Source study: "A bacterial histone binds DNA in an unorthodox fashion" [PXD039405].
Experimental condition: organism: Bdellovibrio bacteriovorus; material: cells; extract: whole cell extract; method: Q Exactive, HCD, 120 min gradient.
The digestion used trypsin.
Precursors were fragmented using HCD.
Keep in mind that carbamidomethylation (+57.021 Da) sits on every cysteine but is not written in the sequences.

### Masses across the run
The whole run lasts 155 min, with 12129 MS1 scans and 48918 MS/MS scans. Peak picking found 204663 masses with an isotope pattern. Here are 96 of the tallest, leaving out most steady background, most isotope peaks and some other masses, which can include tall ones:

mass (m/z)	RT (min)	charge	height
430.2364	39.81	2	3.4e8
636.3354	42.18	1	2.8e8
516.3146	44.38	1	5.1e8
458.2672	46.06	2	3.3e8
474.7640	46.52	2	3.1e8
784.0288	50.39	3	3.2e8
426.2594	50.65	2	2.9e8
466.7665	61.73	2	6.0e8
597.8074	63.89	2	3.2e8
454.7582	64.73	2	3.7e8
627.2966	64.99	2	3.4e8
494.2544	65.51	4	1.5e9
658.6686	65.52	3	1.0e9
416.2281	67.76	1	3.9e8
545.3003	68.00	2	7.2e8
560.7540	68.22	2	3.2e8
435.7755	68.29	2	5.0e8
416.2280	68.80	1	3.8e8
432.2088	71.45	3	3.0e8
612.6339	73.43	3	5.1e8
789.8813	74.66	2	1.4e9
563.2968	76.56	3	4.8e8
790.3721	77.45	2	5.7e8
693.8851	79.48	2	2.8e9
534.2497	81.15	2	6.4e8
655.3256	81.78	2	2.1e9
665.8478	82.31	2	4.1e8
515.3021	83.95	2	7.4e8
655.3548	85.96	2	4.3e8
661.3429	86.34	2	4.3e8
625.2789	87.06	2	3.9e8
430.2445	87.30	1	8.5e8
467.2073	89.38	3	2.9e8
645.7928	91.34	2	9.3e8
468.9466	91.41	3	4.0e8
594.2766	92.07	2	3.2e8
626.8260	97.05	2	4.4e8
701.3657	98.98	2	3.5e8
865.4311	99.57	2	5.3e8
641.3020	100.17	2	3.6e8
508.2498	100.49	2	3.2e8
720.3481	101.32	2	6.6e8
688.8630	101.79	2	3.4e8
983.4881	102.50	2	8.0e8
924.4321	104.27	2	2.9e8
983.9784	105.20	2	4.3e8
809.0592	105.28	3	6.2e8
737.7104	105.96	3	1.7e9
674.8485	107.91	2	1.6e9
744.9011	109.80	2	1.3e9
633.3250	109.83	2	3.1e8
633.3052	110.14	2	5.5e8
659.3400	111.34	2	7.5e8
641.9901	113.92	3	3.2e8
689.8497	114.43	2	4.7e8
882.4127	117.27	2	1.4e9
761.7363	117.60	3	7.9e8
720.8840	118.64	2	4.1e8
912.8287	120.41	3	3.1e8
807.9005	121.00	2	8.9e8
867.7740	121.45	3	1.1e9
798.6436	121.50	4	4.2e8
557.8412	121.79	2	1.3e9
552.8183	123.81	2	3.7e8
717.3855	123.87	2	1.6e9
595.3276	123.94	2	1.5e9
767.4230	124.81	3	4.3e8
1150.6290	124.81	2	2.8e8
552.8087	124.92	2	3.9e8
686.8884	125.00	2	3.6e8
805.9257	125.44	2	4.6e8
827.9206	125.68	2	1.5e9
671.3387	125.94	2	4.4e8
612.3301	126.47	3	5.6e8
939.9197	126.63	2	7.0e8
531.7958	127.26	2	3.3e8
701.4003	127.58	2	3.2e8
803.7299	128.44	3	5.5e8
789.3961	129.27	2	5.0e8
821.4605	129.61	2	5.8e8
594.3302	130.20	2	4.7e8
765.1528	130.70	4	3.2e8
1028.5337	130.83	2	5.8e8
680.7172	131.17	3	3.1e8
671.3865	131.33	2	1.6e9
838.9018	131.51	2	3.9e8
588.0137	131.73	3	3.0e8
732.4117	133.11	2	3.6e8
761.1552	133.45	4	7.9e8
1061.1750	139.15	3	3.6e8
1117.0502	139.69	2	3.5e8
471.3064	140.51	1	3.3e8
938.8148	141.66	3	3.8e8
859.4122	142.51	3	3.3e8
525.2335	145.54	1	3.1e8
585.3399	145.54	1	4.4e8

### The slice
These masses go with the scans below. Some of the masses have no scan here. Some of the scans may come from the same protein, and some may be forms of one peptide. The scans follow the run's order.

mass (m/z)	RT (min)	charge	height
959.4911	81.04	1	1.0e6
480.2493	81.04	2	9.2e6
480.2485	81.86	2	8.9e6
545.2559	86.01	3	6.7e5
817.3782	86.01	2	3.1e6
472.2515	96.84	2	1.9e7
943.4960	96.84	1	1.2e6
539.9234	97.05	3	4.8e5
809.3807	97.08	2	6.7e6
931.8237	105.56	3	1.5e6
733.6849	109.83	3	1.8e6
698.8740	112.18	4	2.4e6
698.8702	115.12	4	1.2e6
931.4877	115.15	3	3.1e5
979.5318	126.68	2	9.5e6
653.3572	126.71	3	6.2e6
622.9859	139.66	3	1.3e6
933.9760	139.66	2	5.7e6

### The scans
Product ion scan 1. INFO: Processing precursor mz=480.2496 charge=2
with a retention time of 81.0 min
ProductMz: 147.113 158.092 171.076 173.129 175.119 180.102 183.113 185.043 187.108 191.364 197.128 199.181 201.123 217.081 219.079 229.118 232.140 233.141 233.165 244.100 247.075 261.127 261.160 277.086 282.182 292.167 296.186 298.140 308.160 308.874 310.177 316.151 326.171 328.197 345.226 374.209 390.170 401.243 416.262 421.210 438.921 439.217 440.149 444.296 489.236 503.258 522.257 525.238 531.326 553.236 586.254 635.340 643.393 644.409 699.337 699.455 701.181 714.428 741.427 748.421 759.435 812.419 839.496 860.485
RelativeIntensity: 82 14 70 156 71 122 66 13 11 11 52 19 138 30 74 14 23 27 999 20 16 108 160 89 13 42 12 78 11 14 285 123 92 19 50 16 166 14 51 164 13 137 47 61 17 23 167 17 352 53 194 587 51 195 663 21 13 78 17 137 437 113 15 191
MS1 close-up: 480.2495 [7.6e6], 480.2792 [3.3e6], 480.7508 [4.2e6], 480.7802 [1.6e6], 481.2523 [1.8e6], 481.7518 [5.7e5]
Peak identities: 147.113 is y1 | 233.165 is a2 | 261.160 is b2 | 292.167 is y2-H2O | 310.177 is y2 | 374.209 is internal IIM[+15.9949] | 390.170 is internal IM[+15.9949]E | 421.210 is y3-H2O | 439.217 is y3 | 440.149 is internal M[+15.9949]EY | 522.257 is y4-CH4SO | 553.236 is internal IM[+15.9949]EY | 586.254 is y4 | 635.340 is y5-CH4SO | 699.337 is y5 | 748.421 is y6-CH4SO | 812.419 is y6
Ranking:
- FIIM[+15.9949]EYK (0.99)
Protein: Probable cytosol aminopeptidase (pepA, Q6MH10)
Likely co-fragmented peptide: VTDISVLGR (2+), giving 175.119 is y1 | 201.123 is b2 | 232.140 is y2 | 316.151 is b3 | 345.226 is y3 | 444.296 is y4 | 531.326 is y5 | 644.409 is y6 | 759.435 is y7 | 860.485 is y8

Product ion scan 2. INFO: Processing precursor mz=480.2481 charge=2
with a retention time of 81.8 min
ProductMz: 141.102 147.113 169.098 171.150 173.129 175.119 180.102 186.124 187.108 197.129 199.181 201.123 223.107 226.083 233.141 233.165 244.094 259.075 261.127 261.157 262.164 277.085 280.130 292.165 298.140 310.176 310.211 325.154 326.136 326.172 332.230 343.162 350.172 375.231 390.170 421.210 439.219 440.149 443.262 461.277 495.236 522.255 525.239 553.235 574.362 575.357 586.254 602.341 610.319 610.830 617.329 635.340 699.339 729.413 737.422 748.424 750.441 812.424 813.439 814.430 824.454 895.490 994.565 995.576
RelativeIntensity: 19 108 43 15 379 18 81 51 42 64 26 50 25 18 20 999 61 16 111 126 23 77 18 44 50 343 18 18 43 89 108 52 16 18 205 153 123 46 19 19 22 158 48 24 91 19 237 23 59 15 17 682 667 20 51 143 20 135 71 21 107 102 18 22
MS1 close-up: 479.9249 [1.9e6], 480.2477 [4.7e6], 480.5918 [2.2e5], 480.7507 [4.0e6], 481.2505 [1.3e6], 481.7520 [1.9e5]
The same precursor as scan 1. Recurring here: scan 1's b2, y1, y2, y3, y4, y5 and y6.
Peak identities: 147.113 is y1 | 233.165 is a2 | 259.075 is internal M[+15.9949]E-H2O | 261.127 is internal IM[+15.9949] | 261.157 is b2 | 277.085 is internal M[+15.9949]E | 292.165 is y2-H2O | 310.176 is y2 | 350.172 is y5 2+ | 390.170 is internal IM[+15.9949]E | 421.210 is y3-H2O | 439.219 is y3 | 440.149 is internal M[+15.9949]EY | 522.255 is y4-CH4SO | 553.235 is internal IM[+15.9949]EY | 586.254 is y4 | 635.340 is y5-CH4SO | 699.339 is y5 | 748.424 is y6-CH4SO | 812.424 is y6
Ranking:
- FIIM[+15.9949]EYK (0.99)
Protein: Probable cytosol aminopeptidase (pepA, Q6MH10)

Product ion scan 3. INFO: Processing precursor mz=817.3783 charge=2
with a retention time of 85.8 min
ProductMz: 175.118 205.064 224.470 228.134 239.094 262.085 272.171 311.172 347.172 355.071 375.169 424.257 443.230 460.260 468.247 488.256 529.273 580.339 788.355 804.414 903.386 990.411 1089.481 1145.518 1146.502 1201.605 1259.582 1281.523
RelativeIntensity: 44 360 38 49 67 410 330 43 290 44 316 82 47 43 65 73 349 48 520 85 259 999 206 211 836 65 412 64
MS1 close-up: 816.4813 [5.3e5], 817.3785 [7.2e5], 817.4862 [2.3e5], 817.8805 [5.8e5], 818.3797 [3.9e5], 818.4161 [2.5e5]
Peak identities: 175.118 is y1 | 205.064 is b2 | 228.134 is internal GGL | 262.085 is b3 | 272.171 is y2 | 311.172 is b4-CH4SO | 347.172 is a4 | 375.169 is b4 | 424.257 is b5-CH4SO | 460.260 is a5 | 488.256 is b5 | 529.273 is y4 | 788.355 is y7 | 903.386 is y8 | 990.411 is y9 | 1089.481 is y10 | 1146.502 is y11 | 1259.582 is y12
Ranking:
- M[+15.9949]GGLLGVSN[+0.9840]GSDQEPR (0.99)
Protein: Probable cytosol aminopeptidase (pepA, Q6MH10)

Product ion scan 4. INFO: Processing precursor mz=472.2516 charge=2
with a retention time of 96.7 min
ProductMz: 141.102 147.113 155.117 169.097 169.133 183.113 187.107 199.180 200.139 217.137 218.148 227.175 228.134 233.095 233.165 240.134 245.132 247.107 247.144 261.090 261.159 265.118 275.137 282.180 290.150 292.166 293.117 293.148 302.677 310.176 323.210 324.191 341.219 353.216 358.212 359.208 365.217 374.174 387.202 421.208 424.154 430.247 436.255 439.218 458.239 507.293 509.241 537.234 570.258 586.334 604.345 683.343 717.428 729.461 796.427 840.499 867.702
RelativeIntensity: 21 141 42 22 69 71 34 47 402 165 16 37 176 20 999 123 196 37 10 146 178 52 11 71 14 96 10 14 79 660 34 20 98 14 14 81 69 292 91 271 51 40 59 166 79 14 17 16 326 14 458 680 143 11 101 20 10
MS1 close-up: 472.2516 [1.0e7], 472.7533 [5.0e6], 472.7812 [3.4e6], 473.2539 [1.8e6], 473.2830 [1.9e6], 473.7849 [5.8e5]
Against scan 2, the neutral mass is about 15.99 Da lighter. Shared peaks include scan 2's b2, y1, y2 and y3. Shifted by that mass: scan 2's y4 to 570.258, y5 to 683.343, y6 to 796.427.
Peak identities: 147.113 is y1 | 199.180 is internal II-CO | 217.137 is internal IM-CO | 227.175 is internal II | 233.095 is internal ME-CO | 233.165 is a2 | 245.132 is internal IM | 261.090 is internal ME | 261.159 is b2 | 292.166 is y2-H2O | 293.148 is y2-NH3 | 310.176 is y2 | 374.174 is internal IME | 421.208 is y3-H2O | 424.154 is internal MEY | 439.218 is y3 | 537.234 is internal IMEY | 570.258 is y4 | 683.343 is y5 | 796.427 is y6
Ranking:
- FIIMEYK (0.99)
Protein: Probable cytosol aminopeptidase (pepA, Q6MH10)
Likely co-fragmented peptide: NLLPAAFAK (2+), giving 218.148 is y2 | 228.134 is b2 | 341.219 is b3 | 365.217 is y3 | 436.255 is y4 | 507.293 is y5 | 604.345 is y6 | 717.428 is y7

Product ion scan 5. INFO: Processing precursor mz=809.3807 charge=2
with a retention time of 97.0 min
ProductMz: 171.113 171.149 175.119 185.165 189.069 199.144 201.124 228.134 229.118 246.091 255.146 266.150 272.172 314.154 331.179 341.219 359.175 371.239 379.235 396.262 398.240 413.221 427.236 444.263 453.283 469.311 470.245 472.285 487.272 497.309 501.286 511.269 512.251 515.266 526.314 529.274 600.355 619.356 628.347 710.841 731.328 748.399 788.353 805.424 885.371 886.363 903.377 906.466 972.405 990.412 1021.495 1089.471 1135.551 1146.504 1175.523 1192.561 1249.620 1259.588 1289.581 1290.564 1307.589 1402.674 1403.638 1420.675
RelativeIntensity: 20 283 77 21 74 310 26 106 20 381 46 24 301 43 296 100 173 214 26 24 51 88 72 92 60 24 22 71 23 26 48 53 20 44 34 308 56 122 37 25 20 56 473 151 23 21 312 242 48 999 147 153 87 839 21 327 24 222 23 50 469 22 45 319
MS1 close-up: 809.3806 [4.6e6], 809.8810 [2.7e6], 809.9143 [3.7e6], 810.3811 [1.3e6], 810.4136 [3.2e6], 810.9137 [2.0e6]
Compared with scan 3, this peptide measures about 16.00 Da lighter. The peaks in common include that scan's y1, y2, y7, y8, y9, y11 and y12. Moved by the same mass: scan 3's b2 to 189.069, b3 to 246.091, b4 to 359.175.
Peak identities: 171.113 is internal GL | 175.119 is y1 | 189.069 is b2 | 228.134 is internal GGL | 246.091 is b3 | 255.146 is y2-NH3 | 272.172 is y2 | 331.179 is a4 | 341.219 is internal GGLL | 359.175 is b4 | 501.286 is a6 | 511.269 is b6-H2O | 512.251 is y4-NH3 | 529.274 is b6 | 600.355 is a7 | 628.347 is b7 | 731.328 is y6 | 788.353 is y7 | 885.371 is y8-H2O | 886.363 is y8-NH3 | 903.377 is y8 | 972.405 is y9-H2O | 990.412 is y9 | 1146.504 is y11 | 1259.588 is y12
Ranking:
- MGGLLGVSN[+0.9840]GSDQEPR (0.99)
Protein: Probable cytosol aminopeptidase (pepA, Q6MH10)

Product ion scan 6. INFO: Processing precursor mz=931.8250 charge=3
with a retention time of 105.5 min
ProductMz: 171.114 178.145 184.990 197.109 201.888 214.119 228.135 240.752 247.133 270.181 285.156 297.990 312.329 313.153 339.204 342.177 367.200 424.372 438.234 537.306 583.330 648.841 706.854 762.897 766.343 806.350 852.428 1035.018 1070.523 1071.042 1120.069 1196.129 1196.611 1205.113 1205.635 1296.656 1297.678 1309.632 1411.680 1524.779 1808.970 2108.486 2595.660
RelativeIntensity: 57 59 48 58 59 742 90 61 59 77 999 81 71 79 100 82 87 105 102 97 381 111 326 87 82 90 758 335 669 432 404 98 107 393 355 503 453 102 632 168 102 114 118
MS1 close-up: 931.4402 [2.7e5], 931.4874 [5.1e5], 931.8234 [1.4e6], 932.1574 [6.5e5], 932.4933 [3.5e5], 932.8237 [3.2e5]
Peak identities: 171.114 is internal AV | 214.119 is b2 | 228.135 is internal NL | 270.181 is internal VGL | 285.156 is b3 | 342.177 is internal NAVG | 367.200 is b4-NH3 | 537.306 is b6-NH3 | 583.330 is y5 | 648.841 is y13 2+ | 762.897 is y15 2+ | 852.428 is y8 | 1035.018 is y20 2+ | 1070.523 is y21 2+ | 1120.069 is y22 2+ | 1196.129 is y24-H2O 2+ | 1196.611 is y24-NH3 2+ | 1205.113 is y24 2+ | 1296.656 is y13 | 1411.680 is y14 | 1524.779 is y15
Ranking:
- VNAVGLVASTENLIN[+0.9840]GSATKPGDVHTAR via the M+1 peak (0.90)
Protein: Probable cytosol aminopeptidase (pepA, Q6MH10)

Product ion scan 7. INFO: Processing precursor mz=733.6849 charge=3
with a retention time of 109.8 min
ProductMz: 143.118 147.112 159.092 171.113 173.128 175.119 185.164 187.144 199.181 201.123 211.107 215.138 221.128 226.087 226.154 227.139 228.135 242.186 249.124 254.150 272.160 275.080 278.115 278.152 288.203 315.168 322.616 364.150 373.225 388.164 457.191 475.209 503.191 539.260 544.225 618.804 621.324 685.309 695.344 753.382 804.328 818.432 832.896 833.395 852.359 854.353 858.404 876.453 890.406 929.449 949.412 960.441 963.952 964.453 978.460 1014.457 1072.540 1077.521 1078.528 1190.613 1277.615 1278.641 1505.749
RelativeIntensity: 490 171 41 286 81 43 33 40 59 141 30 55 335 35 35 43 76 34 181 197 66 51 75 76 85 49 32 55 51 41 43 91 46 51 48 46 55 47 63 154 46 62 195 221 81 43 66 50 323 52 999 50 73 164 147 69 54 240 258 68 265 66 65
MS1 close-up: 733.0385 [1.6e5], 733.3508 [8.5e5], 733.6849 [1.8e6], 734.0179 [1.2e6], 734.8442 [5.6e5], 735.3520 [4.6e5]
Peak identities: 143.118 is a2 | 147.112 is y1 | 171.113 is b2 | 173.128 is internal IS-CO | 187.144 is internal LT-CO | 201.123 is internal IS | 215.138 is internal LT | 221.128 is internal TF-CO | 226.154 is internal KP | 228.135 is internal GGI | 242.186 is internal IK | 249.124 is internal TF | 254.150 is b3-H2O | 272.160 is b3 | 275.080 is internal CGG | 278.152 is y2 | 315.168 is internal GGIS | 364.150 is internal TFD | 388.164 is internal CGGI | 475.209 is y9 2+ | 539.260 is y10 2+ | 832.896 is y16 2+ | 833.395 is y16 2+ iso1 | 852.359 is y8 | 890.406 is y17 2+ | 949.412 is y9 | 963.952 is y18 2+ | 964.453 is y18 2+ iso1 | 1014.457 is y19 2+ | 1077.521 is y10 | 1078.528 is y10 iso1 | 1190.613 is y11 | 1277.615 is y12
Ranking:
- GLTFDCGGISIKPGAGMEEMK via the M+1 peak (0.99)
Protein: Probable cytosol aminopeptidase (pepA, Q6MH10)

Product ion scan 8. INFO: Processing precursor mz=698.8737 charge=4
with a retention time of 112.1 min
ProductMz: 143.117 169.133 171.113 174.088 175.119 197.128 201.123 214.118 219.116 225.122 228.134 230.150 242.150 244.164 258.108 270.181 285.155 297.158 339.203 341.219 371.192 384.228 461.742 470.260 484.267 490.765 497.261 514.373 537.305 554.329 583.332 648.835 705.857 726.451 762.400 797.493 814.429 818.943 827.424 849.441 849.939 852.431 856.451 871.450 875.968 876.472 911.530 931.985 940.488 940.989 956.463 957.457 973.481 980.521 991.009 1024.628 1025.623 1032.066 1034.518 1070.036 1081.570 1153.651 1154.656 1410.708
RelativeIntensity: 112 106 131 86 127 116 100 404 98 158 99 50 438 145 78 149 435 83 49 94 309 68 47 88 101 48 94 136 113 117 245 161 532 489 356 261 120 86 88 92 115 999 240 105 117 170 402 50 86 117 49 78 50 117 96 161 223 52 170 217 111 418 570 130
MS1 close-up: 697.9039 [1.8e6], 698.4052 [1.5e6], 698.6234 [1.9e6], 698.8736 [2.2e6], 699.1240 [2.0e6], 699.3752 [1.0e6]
Peak identities: 143.117 is internal AV-CO | 171.113 is internal AV | 175.119 is y1 | 214.118 is b2 | 228.134 is internal NL | 230.150 is internal TK | 270.181 is internal VGL | 285.155 is b3 | 341.219 is internal NLI | 384.228 is b4 | 470.260 is internal ENLI | 484.267 is y4 | 490.765 is y9 2+ | 537.305 is b6-NH3 | 554.329 is b6 | 583.332 is y5 | 648.835 is y13 2+ | 705.857 is y14 2+ | 762.400 is y15 2+ | 818.943 is y16 2+ | 849.441 is b26 3+ | 852.431 is y8 | 875.968 is y17 2+ | 876.472 is y17 2+ iso1 | 940.488 is y18 2+ | 940.989 is y18 2+ iso1 | 980.521 is y9 | 991.009 is y19 2+ | 1034.518 is y20 2+ | 1070.036 is y21 2+ | 1081.570 is y10 | 1410.708 is y14
Ranking:
- VNAVGLVASTENLINGSATKPGDVHTAR via the M+1 peak (0.99)
Protein: Probable cytosol aminopeptidase (pepA, Q6MH10)

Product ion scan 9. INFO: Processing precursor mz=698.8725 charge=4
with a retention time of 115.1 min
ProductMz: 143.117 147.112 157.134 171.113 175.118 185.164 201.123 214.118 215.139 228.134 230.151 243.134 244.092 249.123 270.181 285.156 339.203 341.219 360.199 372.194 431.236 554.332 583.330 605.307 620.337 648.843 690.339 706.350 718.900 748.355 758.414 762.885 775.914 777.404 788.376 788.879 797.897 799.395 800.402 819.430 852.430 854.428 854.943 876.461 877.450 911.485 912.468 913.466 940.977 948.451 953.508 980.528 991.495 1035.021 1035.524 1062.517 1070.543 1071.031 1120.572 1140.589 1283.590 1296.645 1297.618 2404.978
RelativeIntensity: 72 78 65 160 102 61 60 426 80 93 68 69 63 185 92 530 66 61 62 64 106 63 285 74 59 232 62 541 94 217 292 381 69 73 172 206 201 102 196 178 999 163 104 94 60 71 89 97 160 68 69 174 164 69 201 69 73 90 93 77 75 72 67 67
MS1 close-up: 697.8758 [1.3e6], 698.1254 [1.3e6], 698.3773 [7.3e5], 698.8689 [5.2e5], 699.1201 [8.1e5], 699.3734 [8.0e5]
Peak identities: 143.117 is internal AV-CO | 171.113 is internal AV | 175.118 is y1 | 214.118 is b2 | 228.134 is internal NL | 230.151 is internal TK | 244.092 is internal EN | 270.181 is internal VGL | 285.156 is b3 | 341.219 is internal NLI | 554.332 is b6 | 583.330 is y5 | 620.337 is y12 2+ | 648.843 is y13 2+ | 690.339 is y20 3+ | 706.350 is y14 2+ | 762.885 is y15 2+ | 819.430 is y16 2+ | 852.430 is y8 | 876.461 is y17 2+ | 940.977 is y18 2+ | 980.528 is y9 | 991.495 is y19 2+ | 1035.021 is y20 2+ | 1070.543 is y21 2+ | 1296.645 is y13
Ranking:
- VNAVGLVASTENLIN[+0.9840]GSATKPGDVHTAR (0.99)
Protein: Probable cytosol aminopeptidase (pepA, Q6MH10)

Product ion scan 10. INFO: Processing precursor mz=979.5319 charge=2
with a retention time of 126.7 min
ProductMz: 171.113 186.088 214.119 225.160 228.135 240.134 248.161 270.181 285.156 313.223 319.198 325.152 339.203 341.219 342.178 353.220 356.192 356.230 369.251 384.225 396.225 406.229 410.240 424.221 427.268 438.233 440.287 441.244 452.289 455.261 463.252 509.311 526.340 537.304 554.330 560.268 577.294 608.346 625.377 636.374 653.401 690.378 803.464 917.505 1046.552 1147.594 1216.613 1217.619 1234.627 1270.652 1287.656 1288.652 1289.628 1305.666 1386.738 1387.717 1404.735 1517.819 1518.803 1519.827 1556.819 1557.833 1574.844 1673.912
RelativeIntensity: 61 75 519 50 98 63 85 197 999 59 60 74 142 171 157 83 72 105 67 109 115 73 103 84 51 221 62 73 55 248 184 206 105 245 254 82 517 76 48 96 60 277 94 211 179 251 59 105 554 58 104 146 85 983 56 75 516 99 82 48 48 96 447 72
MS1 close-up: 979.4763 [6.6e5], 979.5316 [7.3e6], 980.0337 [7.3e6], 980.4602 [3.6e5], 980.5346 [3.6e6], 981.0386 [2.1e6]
Compared with scan 9, the neutral mass is about 834.41 Da lighter. Shared peaks include scan 9's b2, b3 and b6.
Peak identities: 171.113 is internal AV | 186.088 is internal NA | 214.119 is b2 | 228.135 is internal NL | 248.161 is y2 | 270.181 is internal VGL | 285.156 is b3 | 319.198 is y3 | 341.219 is internal NLI | 342.178 is internal NAVG | 356.230 is a4 | 369.251 is internal VGLV | 384.225 is b4 | 406.229 is y4 | 424.221 is b5-NH3 | 441.244 is b5 | 455.261 is internal NLIN | 463.252 is y5 | 537.304 is b6-NH3 | 554.330 is b6 | 560.268 is y6-NH3 | 577.294 is y6 | 636.374 is b7-NH3 | 653.401 is b7 | 690.378 is y7 | 803.464 is y8 | 917.505 is y9 | 1046.552 is y10 | 1147.594 is y11 | 1216.613 is y12-H2O | 1234.627 is y12 | 1287.656 is y13-H2O | 1288.652 is y13-H2O iso1 | 1305.666 is y13 | 1387.717 is y14-NH3 | 1404.735 is y14 | 1517.819 is y15 | 1556.819 is y16-H2O | 1574.844 is y16 | 1673.912 is y17
Ranking:
- VNAVGLVASTENLINGSATK (0.99)
Protein: Probable cytosol aminopeptidase (pepA, Q6MH10)

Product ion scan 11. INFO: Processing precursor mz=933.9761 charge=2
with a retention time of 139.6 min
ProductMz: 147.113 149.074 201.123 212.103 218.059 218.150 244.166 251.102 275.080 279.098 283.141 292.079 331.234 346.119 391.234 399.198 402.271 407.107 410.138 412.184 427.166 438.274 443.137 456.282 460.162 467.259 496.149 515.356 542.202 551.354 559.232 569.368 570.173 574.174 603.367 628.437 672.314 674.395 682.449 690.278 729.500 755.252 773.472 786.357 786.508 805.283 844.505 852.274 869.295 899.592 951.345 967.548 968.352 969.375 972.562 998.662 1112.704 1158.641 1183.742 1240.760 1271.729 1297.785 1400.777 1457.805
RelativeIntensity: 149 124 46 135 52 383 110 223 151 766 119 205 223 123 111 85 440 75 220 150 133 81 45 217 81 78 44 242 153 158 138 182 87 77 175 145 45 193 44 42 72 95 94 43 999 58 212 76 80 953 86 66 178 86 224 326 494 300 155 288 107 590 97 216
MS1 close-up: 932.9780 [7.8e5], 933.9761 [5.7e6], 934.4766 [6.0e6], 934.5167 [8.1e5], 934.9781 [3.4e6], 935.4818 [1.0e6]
Peak identities: 147.113 is y1 | 201.123 is y2-NH3 | 218.059 is internal CG | 218.150 is y2 | 251.102 is a2 | 275.080 is internal CGG | 279.098 is b2 | 292.079 is internal MC | 331.234 is y3 | 346.119 is internal CGGA | 402.271 is y4 | 407.107 is internal DMC | 410.138 is b3 | 515.356 is y5 | 570.173 is b4 | 628.437 is y6 | 755.252 is b7 | 786.508 is y8 | 869.295 is b8 | 899.592 is y9 | 968.352 is b9 | 998.662 is y10 | 1112.704 is y11 | 1183.742 is y12 | 1240.760 is y13 | 1297.785 is y14 | 1457.805 is y15
Ranking:
- YDMCGGANVIGTLLAIAK (0.99)
Protein: Probable cytosol aminopeptidase (pepA, Q6MH10)
Likely co-fragmented peptide: ALPNAELWQAVAPFLAR (2+), giving 467.259 is b5 | 674.395 is y6 | 773.472 is y7 | 844.505 is y8 | 972.562 is y9 | 1158.641 is y10 | 1271.729 is y11 | 1400.777 is y12

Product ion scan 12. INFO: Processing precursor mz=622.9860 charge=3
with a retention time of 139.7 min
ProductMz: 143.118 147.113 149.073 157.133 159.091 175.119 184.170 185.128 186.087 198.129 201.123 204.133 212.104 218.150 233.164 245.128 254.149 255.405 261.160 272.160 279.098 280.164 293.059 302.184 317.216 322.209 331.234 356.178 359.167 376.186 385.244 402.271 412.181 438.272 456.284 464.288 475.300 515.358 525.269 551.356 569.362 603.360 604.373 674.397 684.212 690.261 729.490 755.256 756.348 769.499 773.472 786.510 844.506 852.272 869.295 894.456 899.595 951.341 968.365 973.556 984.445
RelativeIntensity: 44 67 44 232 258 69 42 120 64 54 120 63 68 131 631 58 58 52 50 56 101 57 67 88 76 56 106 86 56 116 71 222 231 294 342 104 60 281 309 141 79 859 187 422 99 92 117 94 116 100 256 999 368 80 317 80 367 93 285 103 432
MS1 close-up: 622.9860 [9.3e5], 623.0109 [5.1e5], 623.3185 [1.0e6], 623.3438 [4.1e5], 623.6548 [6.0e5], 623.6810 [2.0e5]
The same neutral mass as scan 11, in a different charge state and at about the same time. Shared peaks include that scan's b9, y1, y2, y3, y4, y5, y8 and y9.
Peak identities: 147.113 is y1 | 186.087 is internal GGA | 201.123 is y2-NH3 | 218.150 is y2 | 254.149 is internal IGT-H2O | 272.160 is internal IGT | 279.098 is b2 | 331.234 is y3 | 385.244 is y4-NH3 | 402.271 is y4 | 515.358 is y5 | 684.212 is b6 | 729.490 is y7 | 755.256 is b7 | 786.510 is y8 | 852.272 is b8-NH3 | 869.295 is b8 | 899.595 is y9 | 951.341 is b9-NH3 | 968.365 is b9
Ranking:
- YDMCGGANVIGTLLAIAK (0.99)
Protein: Probable cytosol aminopeptidase (pepA, Q6MH10)
Likely co-fragmented peptide: ALPNAELWQAVAPFLAR (3+), giving 175.119 is y1 | 185.128 is b2 | 603.360 is y5 | 674.397 is y6 | 773.472 is y7 | 844.506 is y8

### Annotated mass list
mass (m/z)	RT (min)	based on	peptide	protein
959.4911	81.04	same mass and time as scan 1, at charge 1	FIIM[+15.9949]EYK	pepA
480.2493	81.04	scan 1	FIIM[+15.9949]EYK	pepA
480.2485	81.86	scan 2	FIIM[+15.9949]EYK	pepA
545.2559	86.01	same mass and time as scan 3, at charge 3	M[+15.9949]GGLLGVSN[+0.9840]GSDQEPR	pepA
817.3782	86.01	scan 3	M[+15.9949]GGLLGVSN[+0.9840]GSDQEPR	pepA
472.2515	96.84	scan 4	FIIMEYK	pepA
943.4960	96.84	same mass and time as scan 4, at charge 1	FIIMEYK	pepA
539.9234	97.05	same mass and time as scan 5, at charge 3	MGGLLGVSN[+0.9840]GSDQEPR	pepA
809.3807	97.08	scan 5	MGGLLGVSN[+0.9840]GSDQEPR	pepA
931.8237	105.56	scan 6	VNAVGLVASTENLIN[+0.9840]GSATKPGDVHTAR via the M+1 peak	pepA
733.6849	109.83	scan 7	GLTFDCGGISIKPGAGMEEMK via the M+1 peak	pepA
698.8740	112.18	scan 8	VNAVGLVASTENLINGSATKPGDVHTAR via the M+1 peak	pepA
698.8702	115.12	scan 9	VNAVGLVASTENLIN[+0.9840]GSATKPGDVHTAR	pepA
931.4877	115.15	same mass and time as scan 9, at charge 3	VNAVGLVASTENLIN[+0.9840]GSATKPGDVHTAR	pepA
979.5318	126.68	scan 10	VNAVGLVASTENLINGSATK	pepA
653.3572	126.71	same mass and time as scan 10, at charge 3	VNAVGLVASTENLINGSATK	pepA
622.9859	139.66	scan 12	YDMCGGANVIGTLLAIAK	pepA
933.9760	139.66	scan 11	YDMCGGANVIGTLLAIAK	pepA

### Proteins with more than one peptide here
- Scans 1, 2, 3, 4, 5, 6, 7, 8, 9, 10, 11 and 12: 6 peptides of Probable cytosol aminopeptidase (pepA, Q6MH10). These scans cover residues 229-251, 266-304 and 309-336 of its 500 residues.